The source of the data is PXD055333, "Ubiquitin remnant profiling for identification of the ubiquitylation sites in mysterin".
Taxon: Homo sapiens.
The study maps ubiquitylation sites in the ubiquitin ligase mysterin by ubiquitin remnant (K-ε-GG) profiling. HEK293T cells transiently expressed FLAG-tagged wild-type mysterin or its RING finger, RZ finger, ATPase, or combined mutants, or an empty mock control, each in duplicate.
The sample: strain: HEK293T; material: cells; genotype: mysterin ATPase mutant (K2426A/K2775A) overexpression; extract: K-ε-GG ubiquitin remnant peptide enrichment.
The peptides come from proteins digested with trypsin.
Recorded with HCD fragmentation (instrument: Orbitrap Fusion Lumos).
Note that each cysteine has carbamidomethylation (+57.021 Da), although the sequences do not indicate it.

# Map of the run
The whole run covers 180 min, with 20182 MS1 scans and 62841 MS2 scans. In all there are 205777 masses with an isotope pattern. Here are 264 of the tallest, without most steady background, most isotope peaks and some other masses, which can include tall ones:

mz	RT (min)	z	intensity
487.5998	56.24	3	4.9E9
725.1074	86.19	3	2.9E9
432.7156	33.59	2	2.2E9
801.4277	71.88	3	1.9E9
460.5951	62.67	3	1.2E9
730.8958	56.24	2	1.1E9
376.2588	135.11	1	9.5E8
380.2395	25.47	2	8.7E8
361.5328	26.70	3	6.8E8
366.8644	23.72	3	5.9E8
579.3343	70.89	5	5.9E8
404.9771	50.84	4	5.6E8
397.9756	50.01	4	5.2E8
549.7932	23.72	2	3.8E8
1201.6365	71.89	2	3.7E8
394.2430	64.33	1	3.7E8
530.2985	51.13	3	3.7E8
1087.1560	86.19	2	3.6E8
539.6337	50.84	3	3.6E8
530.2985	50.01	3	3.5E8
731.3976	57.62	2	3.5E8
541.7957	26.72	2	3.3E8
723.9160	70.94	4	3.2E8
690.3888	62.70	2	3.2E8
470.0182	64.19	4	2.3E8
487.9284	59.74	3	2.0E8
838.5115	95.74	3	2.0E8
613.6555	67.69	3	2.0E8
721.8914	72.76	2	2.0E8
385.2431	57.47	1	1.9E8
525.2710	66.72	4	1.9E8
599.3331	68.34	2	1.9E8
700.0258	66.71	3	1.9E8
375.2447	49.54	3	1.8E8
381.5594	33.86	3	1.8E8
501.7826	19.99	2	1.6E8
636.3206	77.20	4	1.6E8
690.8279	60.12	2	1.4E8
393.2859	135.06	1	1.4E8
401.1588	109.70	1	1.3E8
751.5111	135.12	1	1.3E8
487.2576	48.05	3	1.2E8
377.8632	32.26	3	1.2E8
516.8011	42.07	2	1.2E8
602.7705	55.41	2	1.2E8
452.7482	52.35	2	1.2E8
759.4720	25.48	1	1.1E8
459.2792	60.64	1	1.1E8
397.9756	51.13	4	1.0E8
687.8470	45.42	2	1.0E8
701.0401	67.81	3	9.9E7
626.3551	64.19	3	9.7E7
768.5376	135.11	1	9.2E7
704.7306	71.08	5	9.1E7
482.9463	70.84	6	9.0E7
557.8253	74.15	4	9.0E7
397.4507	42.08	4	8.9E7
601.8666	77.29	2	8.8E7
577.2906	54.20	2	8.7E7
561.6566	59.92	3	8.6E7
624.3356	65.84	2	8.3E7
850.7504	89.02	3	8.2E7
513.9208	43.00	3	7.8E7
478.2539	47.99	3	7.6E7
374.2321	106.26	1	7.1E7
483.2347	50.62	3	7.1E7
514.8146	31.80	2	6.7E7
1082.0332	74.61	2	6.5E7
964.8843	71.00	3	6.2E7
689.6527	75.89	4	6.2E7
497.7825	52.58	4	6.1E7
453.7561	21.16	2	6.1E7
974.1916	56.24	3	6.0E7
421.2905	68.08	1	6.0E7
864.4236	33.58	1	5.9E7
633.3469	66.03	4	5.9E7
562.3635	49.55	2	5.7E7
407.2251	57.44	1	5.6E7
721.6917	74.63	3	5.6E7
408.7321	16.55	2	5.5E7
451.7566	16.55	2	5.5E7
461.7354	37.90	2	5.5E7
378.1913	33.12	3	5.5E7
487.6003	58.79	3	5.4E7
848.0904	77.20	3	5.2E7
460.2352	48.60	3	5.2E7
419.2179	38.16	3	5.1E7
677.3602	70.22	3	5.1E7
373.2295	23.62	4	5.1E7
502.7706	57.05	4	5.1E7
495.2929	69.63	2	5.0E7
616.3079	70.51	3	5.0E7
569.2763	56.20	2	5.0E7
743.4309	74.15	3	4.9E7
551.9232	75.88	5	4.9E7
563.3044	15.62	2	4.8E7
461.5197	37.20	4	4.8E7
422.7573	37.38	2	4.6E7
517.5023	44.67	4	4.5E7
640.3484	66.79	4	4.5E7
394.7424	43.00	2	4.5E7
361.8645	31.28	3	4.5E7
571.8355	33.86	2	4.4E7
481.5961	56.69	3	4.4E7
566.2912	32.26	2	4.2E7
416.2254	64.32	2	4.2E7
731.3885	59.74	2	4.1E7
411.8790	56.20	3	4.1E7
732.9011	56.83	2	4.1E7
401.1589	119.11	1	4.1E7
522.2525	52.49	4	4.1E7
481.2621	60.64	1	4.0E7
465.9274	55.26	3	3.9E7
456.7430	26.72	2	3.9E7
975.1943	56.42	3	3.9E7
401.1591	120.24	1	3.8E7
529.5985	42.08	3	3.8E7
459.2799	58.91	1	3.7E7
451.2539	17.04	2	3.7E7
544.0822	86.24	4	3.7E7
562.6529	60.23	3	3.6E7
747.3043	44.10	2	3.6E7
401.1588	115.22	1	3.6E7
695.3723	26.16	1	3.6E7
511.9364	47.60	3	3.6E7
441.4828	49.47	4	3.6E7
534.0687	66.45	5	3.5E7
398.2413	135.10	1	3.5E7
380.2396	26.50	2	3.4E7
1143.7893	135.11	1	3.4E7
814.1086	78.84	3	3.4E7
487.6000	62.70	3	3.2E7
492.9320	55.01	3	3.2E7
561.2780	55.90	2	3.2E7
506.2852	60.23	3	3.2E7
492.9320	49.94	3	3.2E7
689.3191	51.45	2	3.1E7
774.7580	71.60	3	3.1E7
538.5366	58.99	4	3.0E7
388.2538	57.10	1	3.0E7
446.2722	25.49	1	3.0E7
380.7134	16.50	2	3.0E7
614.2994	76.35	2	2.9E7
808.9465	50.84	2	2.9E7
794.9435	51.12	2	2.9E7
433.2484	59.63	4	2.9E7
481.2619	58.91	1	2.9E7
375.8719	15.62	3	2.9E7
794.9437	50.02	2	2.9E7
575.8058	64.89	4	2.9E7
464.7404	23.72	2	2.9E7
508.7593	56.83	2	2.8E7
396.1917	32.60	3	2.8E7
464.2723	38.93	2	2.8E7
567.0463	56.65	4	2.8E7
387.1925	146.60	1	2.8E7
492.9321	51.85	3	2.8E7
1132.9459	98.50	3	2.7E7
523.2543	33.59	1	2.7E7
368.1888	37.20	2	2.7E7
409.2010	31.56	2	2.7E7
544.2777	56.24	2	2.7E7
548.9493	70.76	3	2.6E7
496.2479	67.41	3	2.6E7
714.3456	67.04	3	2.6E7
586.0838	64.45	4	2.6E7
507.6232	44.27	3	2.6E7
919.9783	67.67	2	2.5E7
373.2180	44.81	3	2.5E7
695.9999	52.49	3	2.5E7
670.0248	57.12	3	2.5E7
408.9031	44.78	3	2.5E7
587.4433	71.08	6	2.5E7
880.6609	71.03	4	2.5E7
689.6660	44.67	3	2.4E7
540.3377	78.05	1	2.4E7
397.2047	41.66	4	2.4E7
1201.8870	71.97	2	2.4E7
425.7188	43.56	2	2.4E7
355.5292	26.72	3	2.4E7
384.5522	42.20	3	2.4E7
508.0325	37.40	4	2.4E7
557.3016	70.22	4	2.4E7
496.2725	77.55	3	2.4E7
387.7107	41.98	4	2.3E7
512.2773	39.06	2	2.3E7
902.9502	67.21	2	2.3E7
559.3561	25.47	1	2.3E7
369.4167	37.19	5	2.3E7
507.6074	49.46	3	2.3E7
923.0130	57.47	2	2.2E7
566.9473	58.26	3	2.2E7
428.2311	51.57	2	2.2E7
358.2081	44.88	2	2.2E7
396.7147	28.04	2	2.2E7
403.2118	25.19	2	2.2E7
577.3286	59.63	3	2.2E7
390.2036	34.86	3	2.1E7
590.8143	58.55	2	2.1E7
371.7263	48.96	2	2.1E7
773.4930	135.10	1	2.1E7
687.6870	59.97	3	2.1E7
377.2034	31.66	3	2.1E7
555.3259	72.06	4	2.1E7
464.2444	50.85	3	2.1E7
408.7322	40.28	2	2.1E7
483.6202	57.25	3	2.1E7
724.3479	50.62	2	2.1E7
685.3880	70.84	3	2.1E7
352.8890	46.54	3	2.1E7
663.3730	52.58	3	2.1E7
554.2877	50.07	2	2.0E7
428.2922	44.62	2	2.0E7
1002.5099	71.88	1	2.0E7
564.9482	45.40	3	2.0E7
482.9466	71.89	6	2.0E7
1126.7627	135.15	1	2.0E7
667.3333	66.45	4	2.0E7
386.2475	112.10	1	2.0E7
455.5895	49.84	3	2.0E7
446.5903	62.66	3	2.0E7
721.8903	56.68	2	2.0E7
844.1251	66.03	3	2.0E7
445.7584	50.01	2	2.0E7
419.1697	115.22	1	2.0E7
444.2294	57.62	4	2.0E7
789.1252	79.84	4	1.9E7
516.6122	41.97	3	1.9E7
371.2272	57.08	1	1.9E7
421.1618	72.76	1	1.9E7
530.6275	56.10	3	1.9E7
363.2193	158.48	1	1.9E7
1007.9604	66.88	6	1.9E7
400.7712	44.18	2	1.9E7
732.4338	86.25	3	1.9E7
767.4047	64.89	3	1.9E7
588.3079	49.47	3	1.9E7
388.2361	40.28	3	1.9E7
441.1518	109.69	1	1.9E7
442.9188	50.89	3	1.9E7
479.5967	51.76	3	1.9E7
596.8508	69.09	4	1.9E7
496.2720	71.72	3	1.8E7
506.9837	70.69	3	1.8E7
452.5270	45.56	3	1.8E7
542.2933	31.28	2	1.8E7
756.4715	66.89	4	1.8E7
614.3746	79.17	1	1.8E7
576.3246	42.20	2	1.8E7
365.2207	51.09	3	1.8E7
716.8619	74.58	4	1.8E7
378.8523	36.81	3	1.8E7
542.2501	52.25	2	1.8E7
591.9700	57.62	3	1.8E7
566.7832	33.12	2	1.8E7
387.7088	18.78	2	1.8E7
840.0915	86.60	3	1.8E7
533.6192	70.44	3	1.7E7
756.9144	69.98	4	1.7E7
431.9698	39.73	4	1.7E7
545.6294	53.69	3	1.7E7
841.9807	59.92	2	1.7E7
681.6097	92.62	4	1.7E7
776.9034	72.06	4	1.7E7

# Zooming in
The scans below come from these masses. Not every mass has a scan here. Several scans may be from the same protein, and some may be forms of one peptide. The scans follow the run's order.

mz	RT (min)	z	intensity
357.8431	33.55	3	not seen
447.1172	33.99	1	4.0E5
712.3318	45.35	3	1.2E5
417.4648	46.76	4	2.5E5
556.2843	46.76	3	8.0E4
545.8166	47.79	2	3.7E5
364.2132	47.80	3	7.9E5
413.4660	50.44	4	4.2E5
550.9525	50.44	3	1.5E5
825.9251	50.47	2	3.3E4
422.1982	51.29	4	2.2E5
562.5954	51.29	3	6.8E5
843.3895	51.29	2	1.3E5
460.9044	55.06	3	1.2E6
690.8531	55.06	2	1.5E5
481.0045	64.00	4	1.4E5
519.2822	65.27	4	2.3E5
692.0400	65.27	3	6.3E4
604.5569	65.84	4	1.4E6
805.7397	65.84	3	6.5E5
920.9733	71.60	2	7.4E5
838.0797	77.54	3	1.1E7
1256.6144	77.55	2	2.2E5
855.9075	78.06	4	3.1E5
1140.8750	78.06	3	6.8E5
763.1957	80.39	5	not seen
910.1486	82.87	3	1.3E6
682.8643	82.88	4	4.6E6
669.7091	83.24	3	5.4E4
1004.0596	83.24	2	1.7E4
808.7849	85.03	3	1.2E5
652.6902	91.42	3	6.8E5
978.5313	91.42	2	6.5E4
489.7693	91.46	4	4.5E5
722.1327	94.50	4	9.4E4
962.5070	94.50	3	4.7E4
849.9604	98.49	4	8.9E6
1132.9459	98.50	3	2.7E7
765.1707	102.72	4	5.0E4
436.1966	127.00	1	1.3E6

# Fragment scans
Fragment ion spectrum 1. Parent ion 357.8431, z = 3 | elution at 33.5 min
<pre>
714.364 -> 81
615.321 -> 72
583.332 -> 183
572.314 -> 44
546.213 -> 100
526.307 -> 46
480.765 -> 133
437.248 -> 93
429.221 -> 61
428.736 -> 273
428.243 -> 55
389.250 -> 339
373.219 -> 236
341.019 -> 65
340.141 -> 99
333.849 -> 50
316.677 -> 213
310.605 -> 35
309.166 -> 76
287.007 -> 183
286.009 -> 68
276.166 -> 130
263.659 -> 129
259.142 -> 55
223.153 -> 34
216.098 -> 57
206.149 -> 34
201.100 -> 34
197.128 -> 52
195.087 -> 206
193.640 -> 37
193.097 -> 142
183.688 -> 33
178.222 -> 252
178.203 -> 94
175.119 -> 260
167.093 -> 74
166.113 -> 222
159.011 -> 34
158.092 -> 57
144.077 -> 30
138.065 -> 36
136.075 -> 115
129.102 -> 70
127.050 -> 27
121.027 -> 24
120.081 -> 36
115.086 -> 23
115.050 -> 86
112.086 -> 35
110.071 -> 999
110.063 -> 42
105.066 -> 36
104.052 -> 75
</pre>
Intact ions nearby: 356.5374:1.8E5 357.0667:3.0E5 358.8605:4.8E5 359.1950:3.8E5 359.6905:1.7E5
Peak labels: y1 +R (175.119); y2 +T (276.166); y3 +L (389.250); y4 +H (526.307); y4++ (263.659); y5 +G (583.332); y6 +M (714.364); b2 +HG (195.087); b5 +YMG (546.213); y1-NH3 (158.092); y2-NH3 (259.142); b3-H2O (340.141); a2 (167.093); imm(M) (104.052); imm(H) (110.071); imm(R-NH3) (112.086); imm(Y) (136.075)
Ranking:
* HGYMGHLTR, confident, 99%
Protein: Serine/threonine-protein phosphatase 6 regulatory subunit 3 (PPP6R3, Q5H9R7)

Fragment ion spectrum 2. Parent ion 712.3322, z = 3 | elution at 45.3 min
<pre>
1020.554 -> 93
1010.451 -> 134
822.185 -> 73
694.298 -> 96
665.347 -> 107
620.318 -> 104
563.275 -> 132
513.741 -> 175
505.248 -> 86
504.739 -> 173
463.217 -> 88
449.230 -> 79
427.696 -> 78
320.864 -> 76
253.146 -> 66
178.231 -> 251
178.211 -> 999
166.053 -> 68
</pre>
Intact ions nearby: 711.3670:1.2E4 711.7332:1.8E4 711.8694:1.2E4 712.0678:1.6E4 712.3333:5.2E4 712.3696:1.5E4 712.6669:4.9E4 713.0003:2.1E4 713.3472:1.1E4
Peak labels: y1 +M[Oxidation] (166.053); y8 (1010.451); b8++ (427.696); b9++ +A (463.217); b10++ +T (513.741); b11++ +V (563.275); b10-H2O++ (504.739)
Ranking:
* HYRGPAGDATVASEK[GG]ESVM[Oxidation], fairly confident, 90%
Protein: Neutral amino acid transporter B(0) (SLC1A5, Q15758)

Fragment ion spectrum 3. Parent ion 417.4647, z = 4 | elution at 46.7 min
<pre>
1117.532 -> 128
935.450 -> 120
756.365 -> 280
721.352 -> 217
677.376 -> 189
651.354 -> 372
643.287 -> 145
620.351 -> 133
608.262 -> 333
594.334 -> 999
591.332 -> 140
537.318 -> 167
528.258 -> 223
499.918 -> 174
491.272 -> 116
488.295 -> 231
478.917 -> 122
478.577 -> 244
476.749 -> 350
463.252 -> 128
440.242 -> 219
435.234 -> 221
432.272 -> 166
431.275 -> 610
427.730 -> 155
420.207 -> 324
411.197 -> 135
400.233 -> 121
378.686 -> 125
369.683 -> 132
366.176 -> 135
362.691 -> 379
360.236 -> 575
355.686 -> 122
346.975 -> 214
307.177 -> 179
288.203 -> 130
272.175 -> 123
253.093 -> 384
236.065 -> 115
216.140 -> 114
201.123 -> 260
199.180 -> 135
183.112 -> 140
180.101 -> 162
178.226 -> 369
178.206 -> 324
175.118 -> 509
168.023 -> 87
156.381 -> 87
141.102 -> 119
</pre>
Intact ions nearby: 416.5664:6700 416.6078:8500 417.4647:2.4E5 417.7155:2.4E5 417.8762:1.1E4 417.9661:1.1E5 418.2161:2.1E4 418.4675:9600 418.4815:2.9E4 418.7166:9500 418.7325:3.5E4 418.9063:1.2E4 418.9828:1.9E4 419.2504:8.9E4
Peak labels: y1 +R (175.118); y3 +AK[GG] (488.295); y4 +Y (651.354); b3 +LDH (366.176); b6 +KFD (756.365); b6++ (378.686); y2-NH3 (400.233); b6-H2O++ (369.683); a2 (201.123); internal DHKF (528.258)
Ranking:
* LDHKFDLM[Oxidation]YAK[GG]R, confident, 99%
Protein: Tubulin alpha-1A chain (TUBA1A, Q71U36) (or a close relative)

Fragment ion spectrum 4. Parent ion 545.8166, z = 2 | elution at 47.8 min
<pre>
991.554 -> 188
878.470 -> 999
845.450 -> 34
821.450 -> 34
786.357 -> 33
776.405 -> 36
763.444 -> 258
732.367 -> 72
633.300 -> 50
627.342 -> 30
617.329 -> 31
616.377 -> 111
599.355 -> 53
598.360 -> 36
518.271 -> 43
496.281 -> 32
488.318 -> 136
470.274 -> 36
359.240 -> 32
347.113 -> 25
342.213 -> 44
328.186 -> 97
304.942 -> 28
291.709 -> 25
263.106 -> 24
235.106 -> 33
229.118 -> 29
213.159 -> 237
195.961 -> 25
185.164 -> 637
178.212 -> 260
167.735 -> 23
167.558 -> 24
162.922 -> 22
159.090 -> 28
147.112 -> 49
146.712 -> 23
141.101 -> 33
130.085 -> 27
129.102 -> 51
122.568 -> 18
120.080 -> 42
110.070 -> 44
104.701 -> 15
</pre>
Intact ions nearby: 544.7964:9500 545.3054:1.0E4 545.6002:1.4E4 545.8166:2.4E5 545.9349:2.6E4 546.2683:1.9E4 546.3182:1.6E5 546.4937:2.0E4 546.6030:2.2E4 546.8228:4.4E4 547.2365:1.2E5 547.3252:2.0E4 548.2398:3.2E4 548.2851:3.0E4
Peak labels: y1 +K (147.112); y3 +K[GG]V (488.318); y4 +Q (616.377); y5 +F (763.444); y6 +D (878.470); y7 +L (991.554); y7++ (496.281); b2 +VL (213.159); b3 +D (328.186); b6 +FQK[GG] (845.450); y1-H2O (129.102); y1-NH3 (130.085); y4-NH3 (599.355); a2 (185.164); internal LD (229.118); internal K[GG]V (342.213); internal QK[GG]V (470.274); internal FQK[GG] (518.271); internal DFQK[GG] (633.300); imm(F) (120.080)
Ranking:
* VLDFQK[GG]VK, confident, 99%
Protein: U2 small nuclear ribonucleoprotein A' (SNRPA1, P09661)

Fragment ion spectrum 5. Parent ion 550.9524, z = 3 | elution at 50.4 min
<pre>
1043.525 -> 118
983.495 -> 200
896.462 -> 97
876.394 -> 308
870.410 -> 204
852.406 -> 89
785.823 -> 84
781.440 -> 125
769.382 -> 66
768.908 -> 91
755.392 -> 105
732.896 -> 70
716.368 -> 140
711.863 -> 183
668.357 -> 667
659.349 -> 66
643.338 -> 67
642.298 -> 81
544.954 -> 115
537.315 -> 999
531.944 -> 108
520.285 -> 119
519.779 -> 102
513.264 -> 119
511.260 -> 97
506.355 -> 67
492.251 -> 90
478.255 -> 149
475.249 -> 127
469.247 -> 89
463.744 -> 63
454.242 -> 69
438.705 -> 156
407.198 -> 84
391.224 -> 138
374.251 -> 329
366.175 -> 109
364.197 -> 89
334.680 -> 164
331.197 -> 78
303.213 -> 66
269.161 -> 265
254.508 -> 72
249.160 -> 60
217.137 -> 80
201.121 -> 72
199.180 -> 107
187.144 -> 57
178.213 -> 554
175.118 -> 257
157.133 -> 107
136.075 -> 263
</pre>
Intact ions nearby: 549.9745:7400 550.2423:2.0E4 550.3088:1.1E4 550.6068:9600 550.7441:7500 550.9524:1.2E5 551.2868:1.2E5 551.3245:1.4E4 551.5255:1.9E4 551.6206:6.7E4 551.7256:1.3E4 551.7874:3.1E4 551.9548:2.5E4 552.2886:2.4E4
Peak labels: y1 +R (175.118); y2 +K (303.213); y3 +A (374.251); y4 +Y (537.315); y4++ (269.161); y5 +M (668.357); y5++ (334.680); y6 +L (781.440); y6++ (391.224); y7 +D (896.462); y8 +F (1043.525); y9++ +K[GG] (643.338); y10++ +H (711.863); y11++ +D (769.382); b3 +LDH (366.175); b5 +K[GG]F (755.392); b6 +D (870.410); b7 +L (983.495); b7++ (492.251); y4-NH3 (520.285); y8-H2O++ (513.264); b6-H2O (852.406); a2 (201.121); parent-H2O+++ (544.954); internal DHK[GG]F (642.298); imm(Y) (136.075)
Ranking:
* LDHK[GG]FDLMYAKR, confident, 99%
Protein: Tubulin alpha-1A chain (TUBA1A, Q71U36) (or a close relative)

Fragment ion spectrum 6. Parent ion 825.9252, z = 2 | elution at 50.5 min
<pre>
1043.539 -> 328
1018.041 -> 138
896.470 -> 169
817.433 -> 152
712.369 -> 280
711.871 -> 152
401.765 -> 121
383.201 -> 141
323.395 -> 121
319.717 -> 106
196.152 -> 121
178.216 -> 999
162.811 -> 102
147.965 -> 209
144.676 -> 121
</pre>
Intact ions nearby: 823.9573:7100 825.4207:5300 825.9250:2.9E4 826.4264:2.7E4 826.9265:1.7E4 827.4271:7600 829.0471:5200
Same neutral mass as scan 5, at another charge and at about the same time. Shared peaks include scan 5's y7, y8 and y10++.
Peak labels: y7 (896.470); y8 +F (1043.539); y10++ +HK[GG] (711.871)
Ranking:
* LDHK[GG]FDLMYAKR, fairly confident, 90%
Protein: Tubulin alpha-1A chain (TUBA1A, Q71U36) (or a close relative)

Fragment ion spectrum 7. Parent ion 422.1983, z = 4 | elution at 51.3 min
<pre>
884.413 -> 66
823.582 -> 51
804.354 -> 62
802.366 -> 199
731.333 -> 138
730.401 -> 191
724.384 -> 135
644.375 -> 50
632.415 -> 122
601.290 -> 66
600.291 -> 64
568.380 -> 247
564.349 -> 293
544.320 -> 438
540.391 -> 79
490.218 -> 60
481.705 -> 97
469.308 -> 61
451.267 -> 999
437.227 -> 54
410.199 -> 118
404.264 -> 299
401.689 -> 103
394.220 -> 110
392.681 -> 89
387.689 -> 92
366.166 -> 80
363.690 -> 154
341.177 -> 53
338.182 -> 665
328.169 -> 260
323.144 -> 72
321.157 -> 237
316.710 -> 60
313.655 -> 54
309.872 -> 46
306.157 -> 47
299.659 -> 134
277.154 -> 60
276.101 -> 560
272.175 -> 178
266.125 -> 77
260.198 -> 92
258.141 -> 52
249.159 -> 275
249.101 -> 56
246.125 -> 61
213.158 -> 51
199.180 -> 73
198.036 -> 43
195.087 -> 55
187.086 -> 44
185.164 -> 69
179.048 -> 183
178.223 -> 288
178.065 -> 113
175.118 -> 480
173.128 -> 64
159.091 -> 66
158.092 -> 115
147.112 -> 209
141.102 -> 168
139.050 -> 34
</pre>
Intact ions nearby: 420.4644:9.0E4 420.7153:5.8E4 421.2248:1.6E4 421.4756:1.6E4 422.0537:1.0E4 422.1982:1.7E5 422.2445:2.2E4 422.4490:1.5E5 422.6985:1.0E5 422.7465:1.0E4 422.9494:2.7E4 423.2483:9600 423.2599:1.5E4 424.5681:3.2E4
Peak labels: y1 +R (175.118); y2 +Y (338.182); y3 +L (451.267); y4 +L (564.349); y5 +C (724.384); y6 +C (884.413); b2 +HG (195.087); b3 +K[GG] (437.227); b4 +Y (600.291); b5 +M (731.333); b5++ (366.166); b6 +A (802.366); b6++ (401.689); b7++ +C (481.705); y1-NH3 (158.092); y2-NH3 (321.157); b6-H2O++ (392.681); internal LY-CO (249.159); internal LY (277.154)
Ranking:
* HGK[GG]YMACCLLYR, confident, 99%
Protein: Tubulin alpha-1A chain (TUBA1A, Q71U36) (or a close relative)

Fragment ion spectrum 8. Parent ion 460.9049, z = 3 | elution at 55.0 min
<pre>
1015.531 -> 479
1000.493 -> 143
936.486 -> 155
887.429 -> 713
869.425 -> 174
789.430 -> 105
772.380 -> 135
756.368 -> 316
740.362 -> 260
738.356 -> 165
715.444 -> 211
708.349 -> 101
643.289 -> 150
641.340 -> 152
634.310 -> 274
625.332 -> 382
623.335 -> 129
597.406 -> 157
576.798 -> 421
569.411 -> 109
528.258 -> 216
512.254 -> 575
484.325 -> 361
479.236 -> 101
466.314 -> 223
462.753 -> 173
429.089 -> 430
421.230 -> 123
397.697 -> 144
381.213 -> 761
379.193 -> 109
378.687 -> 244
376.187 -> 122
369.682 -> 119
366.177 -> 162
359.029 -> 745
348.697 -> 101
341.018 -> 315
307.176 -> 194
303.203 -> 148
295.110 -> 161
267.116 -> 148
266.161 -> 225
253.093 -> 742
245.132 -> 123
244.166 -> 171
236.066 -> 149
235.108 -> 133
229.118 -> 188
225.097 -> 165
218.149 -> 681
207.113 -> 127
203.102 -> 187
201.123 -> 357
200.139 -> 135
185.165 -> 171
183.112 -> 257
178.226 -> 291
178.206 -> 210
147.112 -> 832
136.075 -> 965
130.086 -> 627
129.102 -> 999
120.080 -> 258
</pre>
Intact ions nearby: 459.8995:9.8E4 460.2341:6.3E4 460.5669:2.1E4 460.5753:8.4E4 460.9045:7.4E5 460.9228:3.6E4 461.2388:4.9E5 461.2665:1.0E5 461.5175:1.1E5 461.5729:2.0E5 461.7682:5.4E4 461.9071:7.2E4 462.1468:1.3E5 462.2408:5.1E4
Relative to scan 5, this peptide measures about 270.14 Da lighter. Shared peaks include scan 5's b3. Shifted by that mass, divided by the ion's charge: scan 5's y10++ to 576.798 (y9++ here), y11++ to 634.310 (y10++ here).
Peak labels: y1 +K (147.112); y2 +A (218.149); y3 +Y (381.213); y4 +M (512.254); y5 +L (625.332); y6 +D (740.362); y7 +F (887.429); y8 +K (1015.531); y9++ +H (576.798); y10++ +D (634.310); b2 +LD (229.118); b3 +H (366.177); b5 +KF (641.340); b6 +D (756.368); b6++ (378.687); b8 +LM (1000.493); y1-H2O (129.102); y1-NH3 (130.086); y2-H2O (200.139); y7-H2O (869.425); b5-H2O (623.335); b6-H2O (738.356); b6-H2O++ (369.682); a2 (201.123); internal YA-CO (207.113); internal DH-CO (225.097); internal YA (235.108); internal LM (245.132); internal DH (253.093); internal HK (266.161); internal MY-CO (267.116); internal MY (295.110); internal FDL (376.187); internal DHKF (528.258); imm(F) (120.080); imm(Y) (136.075)
Ranking:
* LDHKFDLMYAK, confident, 99%
Protein: Tubulin alpha-1A chain (TUBA1A, Q71U36) (or a close relative)

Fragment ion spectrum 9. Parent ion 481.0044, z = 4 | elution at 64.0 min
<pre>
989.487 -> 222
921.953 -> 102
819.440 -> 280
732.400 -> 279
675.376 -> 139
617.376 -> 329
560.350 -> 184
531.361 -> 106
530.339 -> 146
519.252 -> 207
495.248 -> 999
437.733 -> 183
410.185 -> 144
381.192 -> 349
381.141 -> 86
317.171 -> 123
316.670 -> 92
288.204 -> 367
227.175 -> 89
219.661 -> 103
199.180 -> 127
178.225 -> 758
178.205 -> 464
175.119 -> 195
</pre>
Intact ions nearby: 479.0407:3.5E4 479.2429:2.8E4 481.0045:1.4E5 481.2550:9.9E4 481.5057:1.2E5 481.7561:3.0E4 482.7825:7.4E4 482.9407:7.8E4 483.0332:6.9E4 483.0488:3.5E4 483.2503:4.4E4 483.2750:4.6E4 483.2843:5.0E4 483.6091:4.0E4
Peak labels: y1 +R (175.119); y2 +I (288.204); y3 +K[GG] (530.339); y4 +S (617.376); y5 +D (732.400); y6 +S (819.440); b4 (519.252); b5++ +L (316.670); b6++ +E (381.192); b7++ +L (437.733); b8 +D (989.487); b8++ (495.248)
Ranking:
* HLMHLELDISDSK[GG]IR, confident, 99%
Protein: NADPH--cytochrome P450 reductase (POR, P16435)

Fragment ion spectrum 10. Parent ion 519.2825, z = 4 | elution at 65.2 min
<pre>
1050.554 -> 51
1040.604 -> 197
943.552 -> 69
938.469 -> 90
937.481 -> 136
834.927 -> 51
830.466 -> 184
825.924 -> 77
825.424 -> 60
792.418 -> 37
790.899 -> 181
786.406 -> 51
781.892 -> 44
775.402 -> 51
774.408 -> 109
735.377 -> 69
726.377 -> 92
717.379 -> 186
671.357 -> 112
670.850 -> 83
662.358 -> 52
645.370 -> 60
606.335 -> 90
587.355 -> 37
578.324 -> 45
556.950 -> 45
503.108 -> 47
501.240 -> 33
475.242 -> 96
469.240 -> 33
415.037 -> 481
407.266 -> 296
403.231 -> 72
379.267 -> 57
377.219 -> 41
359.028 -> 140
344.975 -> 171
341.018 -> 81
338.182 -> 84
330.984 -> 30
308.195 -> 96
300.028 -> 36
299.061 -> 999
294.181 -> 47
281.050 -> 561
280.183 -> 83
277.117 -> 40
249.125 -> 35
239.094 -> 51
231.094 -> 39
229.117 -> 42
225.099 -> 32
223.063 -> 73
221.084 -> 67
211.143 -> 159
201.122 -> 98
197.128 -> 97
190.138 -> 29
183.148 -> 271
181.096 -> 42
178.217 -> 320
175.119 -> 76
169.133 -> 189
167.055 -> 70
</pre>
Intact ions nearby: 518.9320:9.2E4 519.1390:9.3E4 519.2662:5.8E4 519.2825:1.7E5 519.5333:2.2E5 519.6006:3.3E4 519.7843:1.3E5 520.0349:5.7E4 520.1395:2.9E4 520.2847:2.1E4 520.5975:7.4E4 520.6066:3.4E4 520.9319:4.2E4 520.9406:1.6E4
Peak labels: y1 +R (175.119); y2 +Y (338.182); y3 +H (475.242); y4 +K[GG] (717.379); y5 +L (830.466); y6 +L (943.552); y7 +P (1040.604); y9++ +GN (606.335); y10++ +E (670.850); y11++ +E (735.377); b2 +PL (211.143); b3 +P (308.195); b4 +V (407.266); y11-H2O++ (726.377); y13-H2O++ (825.424); y13-NH3++ (825.924); b6-H2O (587.355); a2 (183.148); a4 (379.267); internal PVP (294.181); y10++ isotope (671.357)
Ranking:
* PLPVPTEEGNPLLK[GG]HYR, confident, 99%
Protein: Neutral amino acid transporter B(0) (SLC1A5, Q15758)

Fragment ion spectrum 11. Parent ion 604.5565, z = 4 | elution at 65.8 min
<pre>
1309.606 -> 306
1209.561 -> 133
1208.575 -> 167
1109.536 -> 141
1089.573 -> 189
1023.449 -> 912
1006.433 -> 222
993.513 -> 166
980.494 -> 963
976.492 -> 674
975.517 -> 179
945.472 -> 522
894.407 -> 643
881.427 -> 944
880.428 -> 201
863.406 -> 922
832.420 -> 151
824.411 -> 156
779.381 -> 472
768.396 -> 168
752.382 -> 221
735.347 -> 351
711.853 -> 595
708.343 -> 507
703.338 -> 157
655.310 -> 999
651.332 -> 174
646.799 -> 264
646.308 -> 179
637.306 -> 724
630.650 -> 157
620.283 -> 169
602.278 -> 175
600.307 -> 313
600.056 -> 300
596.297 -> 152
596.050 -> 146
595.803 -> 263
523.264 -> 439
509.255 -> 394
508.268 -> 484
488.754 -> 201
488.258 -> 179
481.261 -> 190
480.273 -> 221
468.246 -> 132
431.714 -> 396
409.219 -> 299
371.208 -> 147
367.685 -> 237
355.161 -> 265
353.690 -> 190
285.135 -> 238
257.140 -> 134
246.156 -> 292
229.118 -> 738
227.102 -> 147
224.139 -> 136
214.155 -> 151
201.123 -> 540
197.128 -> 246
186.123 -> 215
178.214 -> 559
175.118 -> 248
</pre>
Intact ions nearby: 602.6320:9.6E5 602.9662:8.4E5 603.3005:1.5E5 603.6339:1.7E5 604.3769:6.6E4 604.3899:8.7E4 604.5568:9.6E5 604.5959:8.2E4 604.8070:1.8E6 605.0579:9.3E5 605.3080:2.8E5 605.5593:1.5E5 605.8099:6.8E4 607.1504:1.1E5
Peak labels: y1 +R (175.118); y2 +A (246.156); y3 +Y (409.219); y4 +N (523.264); y5 +N (637.306); y6 +A (708.343); y7 +A (779.381); y8 +D (894.407); y9 +E (1023.449); y11 +GK (1208.575); y12 +T (1309.606); y12++ (655.310); y13++ +I (711.853); y14++ +L (768.396); y15++ +Q (832.420); y17++ +PE (945.472); y17+++ (630.650); b6 (752.382); b7 +Q (880.428); b8 +L (993.513); y5-NH3 (620.283); y9-NH3 (1006.433); y12-H2O++ (646.308); y12-NH3++ (646.799); y13-NH3++ (703.338); b2-H2O (224.139); b3-H2O (371.208); b4-H2O (508.268); b4-NH3 (509.255); b6-NH3 (735.347); b6-H2O++ (367.685); b7-NH3 (863.406); b7-H2O++ (431.714); b8-H2O (975.517); b8-NH3 (976.492); b8-H2O++ (488.258); b8-NH3++ (488.754); b9-NH3 (1089.573); a2 (214.155); parent-H2O++++ (600.056); parent-NH3++++ (600.307); internal GK (186.123); internal PE (227.102); internal FH-CO (257.140); internal FH (285.135); internal PEQ (355.161); internal PEQL (468.246)
Ranking:
* QLFHPEQLITGKEDAANNYAR, confident, 99%
Protein: Tubulin alpha-1A chain (TUBA1A, Q71U36) (or a close relative)

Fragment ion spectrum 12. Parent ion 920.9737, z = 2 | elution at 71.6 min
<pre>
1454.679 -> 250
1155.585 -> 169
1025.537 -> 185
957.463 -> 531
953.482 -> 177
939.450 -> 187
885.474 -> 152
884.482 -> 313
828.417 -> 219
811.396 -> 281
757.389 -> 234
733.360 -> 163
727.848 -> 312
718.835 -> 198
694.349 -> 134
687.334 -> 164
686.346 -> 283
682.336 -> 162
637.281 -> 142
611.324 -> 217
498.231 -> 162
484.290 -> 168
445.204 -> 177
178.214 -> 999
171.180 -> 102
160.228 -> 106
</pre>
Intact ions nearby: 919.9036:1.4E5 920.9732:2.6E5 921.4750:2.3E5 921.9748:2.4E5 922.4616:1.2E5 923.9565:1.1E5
Peak labels: y10 (884.482); b3 +DSK[GG] (445.204); b6 +GLA (686.346); b7 +A (757.389); b8 +A (828.417); b9 +E (957.463); b15 (1454.679); b15++ (727.848); b8-NH3 (811.396); b9-H2O (939.450); b15-H2O++ (718.835); internal K[GG]GLA (484.290); internal PTANGG (498.231)
Ranking:
* DSK[GG]GLAAAEPTANGGLALA, fairly confident, 90%
Protein: Neutral amino acid transporter B(0) (SLC1A5, Q15758)

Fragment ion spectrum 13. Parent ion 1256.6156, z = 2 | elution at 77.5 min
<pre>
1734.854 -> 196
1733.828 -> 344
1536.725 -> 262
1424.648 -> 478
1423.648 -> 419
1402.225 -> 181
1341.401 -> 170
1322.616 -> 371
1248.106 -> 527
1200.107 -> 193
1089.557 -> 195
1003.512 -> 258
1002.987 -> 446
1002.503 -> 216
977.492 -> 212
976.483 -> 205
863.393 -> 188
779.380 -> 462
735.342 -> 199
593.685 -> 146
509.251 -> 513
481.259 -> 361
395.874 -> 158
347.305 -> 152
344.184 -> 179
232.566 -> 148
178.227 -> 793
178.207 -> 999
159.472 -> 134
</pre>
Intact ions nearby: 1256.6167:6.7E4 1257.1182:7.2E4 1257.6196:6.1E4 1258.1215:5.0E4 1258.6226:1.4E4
Peak labels: y7 (779.380); y11 (1322.616); y12 +T (1423.648); y13 +I (1536.725); y17++ (1002.503); b4 (509.251); b6 +PE (735.342); b7 +Q (863.393); b8 +L (976.483); b9 +I (1089.557); b14 (1733.828); parent-NH3++ (1248.106); b8 isotope (977.492); y12 isotope (1424.648)
Ranking:
* [Gln->pyro-Glu]-QLFHPEQLITGK[GG]EDAANNYAR, fairly confident, 90%
Protein: Tubulin alpha-1A chain (TUBA1A, Q71U36) (or a close relative)

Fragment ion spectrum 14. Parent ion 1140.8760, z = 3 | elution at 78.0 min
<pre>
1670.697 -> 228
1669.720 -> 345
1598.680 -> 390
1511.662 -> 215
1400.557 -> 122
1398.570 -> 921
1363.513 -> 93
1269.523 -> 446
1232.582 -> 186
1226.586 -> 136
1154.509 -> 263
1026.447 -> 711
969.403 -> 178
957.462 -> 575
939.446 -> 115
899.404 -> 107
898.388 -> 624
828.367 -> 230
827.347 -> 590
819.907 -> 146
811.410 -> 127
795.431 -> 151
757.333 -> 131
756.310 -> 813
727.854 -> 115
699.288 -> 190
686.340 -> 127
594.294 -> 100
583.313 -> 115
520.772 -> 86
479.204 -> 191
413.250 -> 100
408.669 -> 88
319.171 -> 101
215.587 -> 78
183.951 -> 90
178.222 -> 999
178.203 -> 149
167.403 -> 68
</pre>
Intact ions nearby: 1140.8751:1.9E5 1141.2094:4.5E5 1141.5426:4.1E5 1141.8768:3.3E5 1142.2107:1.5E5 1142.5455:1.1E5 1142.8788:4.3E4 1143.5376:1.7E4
Relative to scan 12, the neutral mass is about 1579.67 Da heavier. Recurring here: scan 12's b6, b9 and b15++.
Peak labels: y3 +GSR (319.171); y4 +C (479.204); y6 +GY (699.288); y7 +G (756.310); y8 +A (827.347); y9 +A (898.388); y10 +A (969.403); y11 +G (1026.447); y12 +Q (1154.509); y13 +D (1269.523); y14 +E (1398.570); y15 +I (1511.662); y16 +S (1598.680); y17 +A (1669.720); y26++ (1232.582); b6 (686.340); b9 +AAE (957.462); b12 +PTA (1226.586); b15++ +NGG (727.854); b17++ +LA (819.907); b8-NH3 (811.410); b9-H2O (939.446); internal K[GG]GL (413.250)
Ranking:
* DSK[GG]GLAAAEPTANGGLALASIEDQGAAAGGYCGSR, confident, 99%
Protein: Neutral amino acid transporter B(0) (SLC1A5, Q15758)

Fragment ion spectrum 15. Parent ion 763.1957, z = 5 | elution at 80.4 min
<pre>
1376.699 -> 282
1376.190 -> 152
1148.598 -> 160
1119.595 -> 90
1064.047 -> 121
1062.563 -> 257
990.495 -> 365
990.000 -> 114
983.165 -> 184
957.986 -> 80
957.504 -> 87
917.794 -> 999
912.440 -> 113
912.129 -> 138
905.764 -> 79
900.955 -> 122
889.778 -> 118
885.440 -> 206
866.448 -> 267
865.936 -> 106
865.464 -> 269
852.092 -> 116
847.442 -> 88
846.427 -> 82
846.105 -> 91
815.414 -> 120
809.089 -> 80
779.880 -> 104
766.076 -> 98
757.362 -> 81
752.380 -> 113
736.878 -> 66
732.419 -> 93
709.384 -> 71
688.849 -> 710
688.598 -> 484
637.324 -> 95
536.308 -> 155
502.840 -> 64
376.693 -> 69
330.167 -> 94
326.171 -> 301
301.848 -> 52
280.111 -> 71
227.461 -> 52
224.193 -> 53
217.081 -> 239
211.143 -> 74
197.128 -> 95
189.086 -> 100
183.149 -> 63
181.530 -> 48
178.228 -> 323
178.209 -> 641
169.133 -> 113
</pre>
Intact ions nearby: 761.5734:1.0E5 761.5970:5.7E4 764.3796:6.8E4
Peak labels: y15++ (779.880); y16++ +K[GG] (900.955); y17++ +L (957.504); y19++ +PL (1062.563); y20++ +N (1119.595); y24+++ (885.440); y25++ +P (1376.190); y25+++ (917.794); y27+++ +PV (983.165); b2 +SE (217.081); b3 +L (330.167); b7 (752.380); b8 +L (865.464); b6-H2O (637.324); b8-H2O (847.442); a2 (189.086); internal PLD (326.171); internal PLDPL (536.308); y25++ isotope (1376.699)
Ranking:
* SELPLDPLPVPTEEGNPLLK[GG]HYRGPAGDATVASEK, fairly confident, 85%
Protein: Neutral amino acid transporter B(0) (SLC1A5, Q15758)

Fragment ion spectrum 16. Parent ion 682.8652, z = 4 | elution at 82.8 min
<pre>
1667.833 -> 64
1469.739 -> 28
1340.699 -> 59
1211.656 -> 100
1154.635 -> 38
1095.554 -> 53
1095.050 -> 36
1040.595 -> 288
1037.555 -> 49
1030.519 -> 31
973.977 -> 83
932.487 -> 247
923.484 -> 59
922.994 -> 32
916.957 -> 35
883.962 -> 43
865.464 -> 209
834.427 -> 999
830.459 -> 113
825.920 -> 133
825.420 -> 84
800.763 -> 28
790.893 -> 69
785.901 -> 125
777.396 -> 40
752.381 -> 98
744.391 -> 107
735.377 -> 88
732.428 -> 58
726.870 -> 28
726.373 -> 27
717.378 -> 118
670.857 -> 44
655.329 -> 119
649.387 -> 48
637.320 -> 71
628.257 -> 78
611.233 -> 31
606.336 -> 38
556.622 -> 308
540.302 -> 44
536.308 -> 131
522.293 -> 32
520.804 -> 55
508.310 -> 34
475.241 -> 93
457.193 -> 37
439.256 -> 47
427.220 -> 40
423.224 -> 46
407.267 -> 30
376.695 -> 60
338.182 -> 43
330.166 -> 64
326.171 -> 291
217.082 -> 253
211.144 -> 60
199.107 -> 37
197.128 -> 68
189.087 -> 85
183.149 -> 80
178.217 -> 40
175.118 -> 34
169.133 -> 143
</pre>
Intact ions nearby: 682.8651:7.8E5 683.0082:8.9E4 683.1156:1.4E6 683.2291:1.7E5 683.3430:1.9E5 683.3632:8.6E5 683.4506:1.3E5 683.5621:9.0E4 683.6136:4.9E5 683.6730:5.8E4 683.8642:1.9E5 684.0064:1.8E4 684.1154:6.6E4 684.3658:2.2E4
Relative to scan 10, this peptide measures about 654.33 Da heavier. Shared peaks include that scan's y2, y3, y4, y5, y7, y9++, y10++ and y11++. Moved by the same mass: scan 10's b2 to 865.464 (b8 here).
Peak labels: y1 +R (175.118); y2 +Y (338.182); y3 +H (475.241); y4 +K[GG] (717.378); y5 +L (830.459); y7 +PL (1040.595); y7++ (520.804); y8 +N (1154.635); y9 +G (1211.656); y9++ (606.336); y10 +E (1340.699); y10++ (670.857); y11 +E (1469.739); y11++ (735.377); y12++ +T (785.901); y13 +P (1667.833); y13++ (834.427); y13+++ (556.622); y14++ +V (883.962); y15++ +P (932.487); y17++ +PL (1037.555); b2 +SE (217.082); b3 +L (330.166); b4 +P (427.220); b5 +L (540.302); b6 +D (655.329); b7 +P (752.381); b8 +L (865.464); y11-H2O++ (726.373); y11-NH3++ (726.870); y12-NH3++ (777.396); y13-H2O++ (825.420); y13-NH3++ (825.920); y15-H2O++ (923.484); b5-H2O (522.293); b6-H2O (637.320); a2 (189.087); internal PV-CO (169.133); internal LP-CO (183.149); internal PV (197.128); internal PT (199.107); internal LP (211.144); internal PLD (326.171); internal PLPV (407.267); internal PLDP (423.224); internal LPLD (439.256); internal PTEE (457.193); internal PLDPL (536.308); internal PTEEGN (628.257)
Ranking:
* SELPLDPLPVPTEEGNPLLK[GG]HYR, confident, 99%
Protein: Neutral amino acid transporter B(0) (SLC1A5, Q15758)

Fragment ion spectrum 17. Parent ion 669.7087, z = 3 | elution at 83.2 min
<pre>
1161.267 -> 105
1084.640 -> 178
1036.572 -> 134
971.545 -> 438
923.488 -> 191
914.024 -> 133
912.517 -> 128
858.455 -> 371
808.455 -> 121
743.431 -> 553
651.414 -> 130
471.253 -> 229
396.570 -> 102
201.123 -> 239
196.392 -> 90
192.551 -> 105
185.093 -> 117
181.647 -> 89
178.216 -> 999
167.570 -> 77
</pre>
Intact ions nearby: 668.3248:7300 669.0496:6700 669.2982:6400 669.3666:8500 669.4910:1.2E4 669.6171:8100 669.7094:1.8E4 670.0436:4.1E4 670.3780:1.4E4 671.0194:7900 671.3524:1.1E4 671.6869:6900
Peak labels: y7 (743.431); y8 +D (858.455); y9 +L (971.545); y10 +L (1084.640); b3 +DIK[GG] (471.253); b7 (923.488); b8 +L (1036.572); a2 (201.123)
Ranking:
* DIK[GG]PQNLLLDPDTAVLK, fairly confident, 90%
Protein: Glycogen synthase kinase-3 beta (GSK3B, P49841)

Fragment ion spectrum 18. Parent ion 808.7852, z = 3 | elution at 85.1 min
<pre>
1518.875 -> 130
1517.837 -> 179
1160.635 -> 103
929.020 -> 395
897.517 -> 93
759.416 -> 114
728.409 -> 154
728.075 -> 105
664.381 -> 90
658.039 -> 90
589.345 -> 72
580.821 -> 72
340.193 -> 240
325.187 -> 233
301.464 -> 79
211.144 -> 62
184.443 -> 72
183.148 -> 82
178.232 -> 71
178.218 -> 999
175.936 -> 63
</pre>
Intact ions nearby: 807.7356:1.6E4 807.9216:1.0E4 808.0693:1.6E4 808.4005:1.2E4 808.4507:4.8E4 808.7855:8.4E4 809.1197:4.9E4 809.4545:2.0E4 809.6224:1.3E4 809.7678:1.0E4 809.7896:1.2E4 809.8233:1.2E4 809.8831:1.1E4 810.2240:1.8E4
Peak labels: -
Ranking: none found

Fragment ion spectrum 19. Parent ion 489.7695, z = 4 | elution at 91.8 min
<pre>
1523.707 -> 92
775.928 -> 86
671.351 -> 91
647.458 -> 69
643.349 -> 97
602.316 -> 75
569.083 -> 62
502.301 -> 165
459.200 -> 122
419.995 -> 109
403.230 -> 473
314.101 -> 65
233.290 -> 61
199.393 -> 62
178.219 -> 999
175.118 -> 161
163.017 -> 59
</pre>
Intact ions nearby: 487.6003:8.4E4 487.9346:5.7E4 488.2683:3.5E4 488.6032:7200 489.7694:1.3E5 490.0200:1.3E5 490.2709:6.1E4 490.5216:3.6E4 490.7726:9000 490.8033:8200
Peak labels: y1 +R (175.118); y3 +LD (403.230); y4 +V (502.301); b4 (459.200); b11++ (671.351)
Ranking:
* GHYTIGK[GG]EIIDLVLDR, fairly confident, 90%
Protein: Tubulin alpha-1A chain (TUBA1A, Q71U36) (or a close relative)

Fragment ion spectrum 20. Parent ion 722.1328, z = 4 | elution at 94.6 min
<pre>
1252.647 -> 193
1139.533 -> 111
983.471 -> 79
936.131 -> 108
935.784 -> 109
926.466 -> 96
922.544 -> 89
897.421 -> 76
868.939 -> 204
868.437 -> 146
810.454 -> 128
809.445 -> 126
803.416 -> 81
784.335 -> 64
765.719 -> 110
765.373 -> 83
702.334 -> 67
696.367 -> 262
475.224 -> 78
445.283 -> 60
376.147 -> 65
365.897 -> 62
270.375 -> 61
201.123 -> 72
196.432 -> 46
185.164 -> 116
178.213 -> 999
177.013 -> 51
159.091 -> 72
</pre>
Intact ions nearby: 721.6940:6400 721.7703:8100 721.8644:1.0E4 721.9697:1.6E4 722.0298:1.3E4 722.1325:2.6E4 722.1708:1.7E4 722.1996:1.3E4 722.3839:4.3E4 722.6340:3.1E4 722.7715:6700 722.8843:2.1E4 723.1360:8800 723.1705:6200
Peak labels: y7 (784.335); y8 +L (897.421); y9 +K[GG] (1139.533); y10 +L (1252.647); y15++ (868.437); b6 (696.367); b7 +L (809.445); b8 +L (922.544); a2 (201.123); b7 isotope (810.454); y15++ isotope (868.939)
Ranking:
* DIKPQNLLLDPDTAVLK[GG]LCDFGSAK, fairly confident, 90%
Protein: Glycogen synthase kinase-3 beta (GSK3B, P49841)

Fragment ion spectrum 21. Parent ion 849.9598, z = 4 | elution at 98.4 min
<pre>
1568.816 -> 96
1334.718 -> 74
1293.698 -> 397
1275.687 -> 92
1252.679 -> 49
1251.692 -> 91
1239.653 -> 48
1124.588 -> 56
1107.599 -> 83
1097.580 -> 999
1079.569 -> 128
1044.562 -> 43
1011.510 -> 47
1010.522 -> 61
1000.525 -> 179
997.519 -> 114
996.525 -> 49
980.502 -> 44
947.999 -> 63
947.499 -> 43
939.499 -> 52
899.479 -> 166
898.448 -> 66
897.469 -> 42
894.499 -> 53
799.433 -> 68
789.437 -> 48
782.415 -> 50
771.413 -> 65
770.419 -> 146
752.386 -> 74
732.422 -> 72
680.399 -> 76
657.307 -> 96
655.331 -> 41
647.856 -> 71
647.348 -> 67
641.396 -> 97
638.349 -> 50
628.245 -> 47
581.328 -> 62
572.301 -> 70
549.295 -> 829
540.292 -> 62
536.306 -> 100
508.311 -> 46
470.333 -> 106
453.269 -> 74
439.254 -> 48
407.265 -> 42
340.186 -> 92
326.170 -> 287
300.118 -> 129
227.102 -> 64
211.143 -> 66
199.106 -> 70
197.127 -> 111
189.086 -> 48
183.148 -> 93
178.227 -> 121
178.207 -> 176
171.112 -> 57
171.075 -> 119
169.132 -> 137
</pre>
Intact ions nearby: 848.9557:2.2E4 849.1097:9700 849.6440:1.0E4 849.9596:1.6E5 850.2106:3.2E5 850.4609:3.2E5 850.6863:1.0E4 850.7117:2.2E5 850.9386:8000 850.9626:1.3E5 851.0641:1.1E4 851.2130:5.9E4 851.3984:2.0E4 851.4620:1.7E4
Peak labels: y4 (470.333); y6 +GN (641.396); y8 +EE (899.479); y9 +T (1000.525); y10 +P (1097.580); y10++ (549.295); y12 +PV (1293.698); y12++ (647.348); b2 +ST (189.086); b6 (657.307); b8 +IQ (898.448); b9 +V (997.519); b10 +K[GG] (1239.653); b13 +SEL (1568.816); b16++ +PLD (947.499); y10-H2O++ (540.292); y12-H2O (1275.687); y12-H2O++ (638.349); b2-H2O (171.075); b3-H2O (300.118); b7-H2O (752.386); b11-NH3++ (655.331); internal PV-CO (169.132); internal PT-CO (171.112); internal LP-CO (183.148); internal PV (197.127); internal PT (199.106); internal LP (211.143); internal EP (227.102); internal PLD (326.170); internal PEL (340.186); internal PLPV (407.265); internal LPLD (439.254); internal PELI (453.269); internal PLDPL (536.306); internal K[GG]SEL (572.301); internal PELIQ (581.328); internal PELIQV (680.399); b16++ isotope (947.999)
Ranking:
* STEPELIQVK[GG]SELPLDPLPVPTEEGNPLLK, fairly confident, 90%
Protein: Neutral amino acid transporter B(0) (SLC1A5, Q15758)

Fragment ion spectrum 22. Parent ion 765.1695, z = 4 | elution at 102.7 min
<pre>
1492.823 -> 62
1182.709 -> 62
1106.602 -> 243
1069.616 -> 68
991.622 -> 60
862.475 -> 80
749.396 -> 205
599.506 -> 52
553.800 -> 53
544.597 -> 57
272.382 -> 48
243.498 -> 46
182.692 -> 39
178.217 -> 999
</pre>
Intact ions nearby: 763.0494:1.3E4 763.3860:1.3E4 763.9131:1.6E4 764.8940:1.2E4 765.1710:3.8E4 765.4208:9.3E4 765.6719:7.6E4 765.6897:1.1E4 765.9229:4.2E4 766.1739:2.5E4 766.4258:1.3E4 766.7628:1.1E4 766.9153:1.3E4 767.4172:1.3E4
Peak labels: y6 (749.396); y7 +I (862.475); y9 +PF (1106.602); y9++ (553.800); b9 (1069.616); b10 +I (1182.709)
Ranking:
* LPFK[GG]ATTPVIMVGPGTGVAPFIGFIQER, tentative, 60%
Protein: NADPH--cytochrome P450 reductase (POR, P16435), if the peptide is right

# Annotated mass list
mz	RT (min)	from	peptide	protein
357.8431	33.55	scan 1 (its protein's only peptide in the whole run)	HGYMGHLTR	PPP6R3 (rests on one peptide)
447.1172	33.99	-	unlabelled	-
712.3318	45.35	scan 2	HYRGPAGDATVASEK[GG]ESVM[Oxidation]	SLC1A5
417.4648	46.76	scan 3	LDHKFDLM[Oxidation]YAK[GG]R	TUBA1A (or a close relative)
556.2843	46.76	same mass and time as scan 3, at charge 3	LDHKFDLM[Oxidation]YAK[GG]R	TUBA1A (or a close relative)
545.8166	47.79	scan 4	VLDFQK[GG]VK	SNRPA1
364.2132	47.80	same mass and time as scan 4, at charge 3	VLDFQK[GG]VK	SNRPA1
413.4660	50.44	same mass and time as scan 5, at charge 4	LDHK[GG]FDLMYAKR	TUBA1A (or a close relative)
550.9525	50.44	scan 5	LDHK[GG]FDLMYAKR	TUBA1A (or a close relative)
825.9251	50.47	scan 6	LDHK[GG]FDLMYAKR	TUBA1A (or a close relative)
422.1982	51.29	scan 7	HGK[GG]YMACCLLYR	TUBA1A (or a close relative)
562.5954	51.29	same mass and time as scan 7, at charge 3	HGK[GG]YMACCLLYR	TUBA1A (or a close relative)
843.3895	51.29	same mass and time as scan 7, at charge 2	HGK[GG]YMACCLLYR	TUBA1A (or a close relative)
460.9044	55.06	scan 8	LDHKFDLMYAK	TUBA1A (or a close relative)
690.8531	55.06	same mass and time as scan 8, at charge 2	LDHKFDLMYAK	TUBA1A (or a close relative)
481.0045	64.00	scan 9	HLMHLELDISDSK[GG]IR	POR
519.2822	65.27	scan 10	PLPVPTEEGNPLLK[GG]HYR	SLC1A5
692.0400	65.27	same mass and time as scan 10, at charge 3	PLPVPTEEGNPLLK[GG]HYR	SLC1A5
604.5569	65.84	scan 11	QLFHPEQLITGKEDAANNYAR	TUBA1A (or a close relative)
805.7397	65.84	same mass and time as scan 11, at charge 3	QLFHPEQLITGKEDAANNYAR	TUBA1A (or a close relative)
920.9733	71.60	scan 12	DSK[GG]GLAAAEPTANGGLALA	SLC1A5
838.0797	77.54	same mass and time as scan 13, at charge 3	[Gln->pyro-Glu]-QLFHPEQLITGK[GG]EDAANNYAR	TUBA1A (or a close relative)
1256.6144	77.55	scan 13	[Gln->pyro-Glu]-QLFHPEQLITGK[GG]EDAANNYAR	TUBA1A (or a close relative)
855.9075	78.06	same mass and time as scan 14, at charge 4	DSK[GG]GLAAAEPTANGGLALASIEDQGAAAGGYCGSR	SLC1A5
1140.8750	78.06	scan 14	DSK[GG]GLAAAEPTANGGLALASIEDQGAAAGGYCGSR	SLC1A5
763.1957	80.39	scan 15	SELPLDPLPVPTEEGNPLLK[GG]HYRGPAGDATVASEK	SLC1A5
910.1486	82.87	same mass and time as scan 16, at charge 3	SELPLDPLPVPTEEGNPLLK[GG]HYR	SLC1A5
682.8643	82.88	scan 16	SELPLDPLPVPTEEGNPLLK[GG]HYR	SLC1A5
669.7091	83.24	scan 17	DIK[GG]PQNLLLDPDTAVLK	GSK3B
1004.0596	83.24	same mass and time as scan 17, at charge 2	DIK[GG]PQNLLLDPDTAVLK	GSK3B
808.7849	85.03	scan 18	unlabelled	-
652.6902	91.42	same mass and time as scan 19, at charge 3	GHYTIGK[GG]EIIDLVLDR	TUBA1A (or a close relative)
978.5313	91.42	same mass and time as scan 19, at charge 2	GHYTIGK[GG]EIIDLVLDR	TUBA1A (or a close relative)
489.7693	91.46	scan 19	GHYTIGK[GG]EIIDLVLDR	TUBA1A (or a close relative)
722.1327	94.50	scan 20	DIKPQNLLLDPDTAVLK[GG]LCDFGSAK	GSK3B
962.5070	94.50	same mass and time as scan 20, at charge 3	DIKPQNLLLDPDTAVLK[GG]LCDFGSAK	GSK3B
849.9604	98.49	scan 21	STEPELIQVK[GG]SELPLDPLPVPTEEGNPLLK	SLC1A5
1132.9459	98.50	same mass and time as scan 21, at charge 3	STEPELIQVK[GG]SELPLDPLPVPTEEGNPLLK	SLC1A5
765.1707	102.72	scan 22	LPFK[GG]ATTPVIMVGPGTGVAPFIGFIQER (uncertain)	POR, if the peptide is right
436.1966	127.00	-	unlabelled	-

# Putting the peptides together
- Scans 2, 10, 12, 14, 15, 16 and 21: 7 peptides of Neutral amino acid transporter B(0) (SLC1A5, Q15758). These scans cover residues 8-42 and 493-541 of its 541 residues.
- Scans 3, 5, 6, 7, 8, 11, 13 and 19: 5 peptides of Tubulin alpha-1A chain (TUBA1A, Q71U36). These scans cover residues 85-121, 309-320 and 391-402 of its 451 residues. Each could also come from a close relative.
- Scans 17 and 20: 2 peptides of Glycogen synthase kinase-3 beta (GSK3B, P49841). These scans cover residues 181-205 of its 420 residues.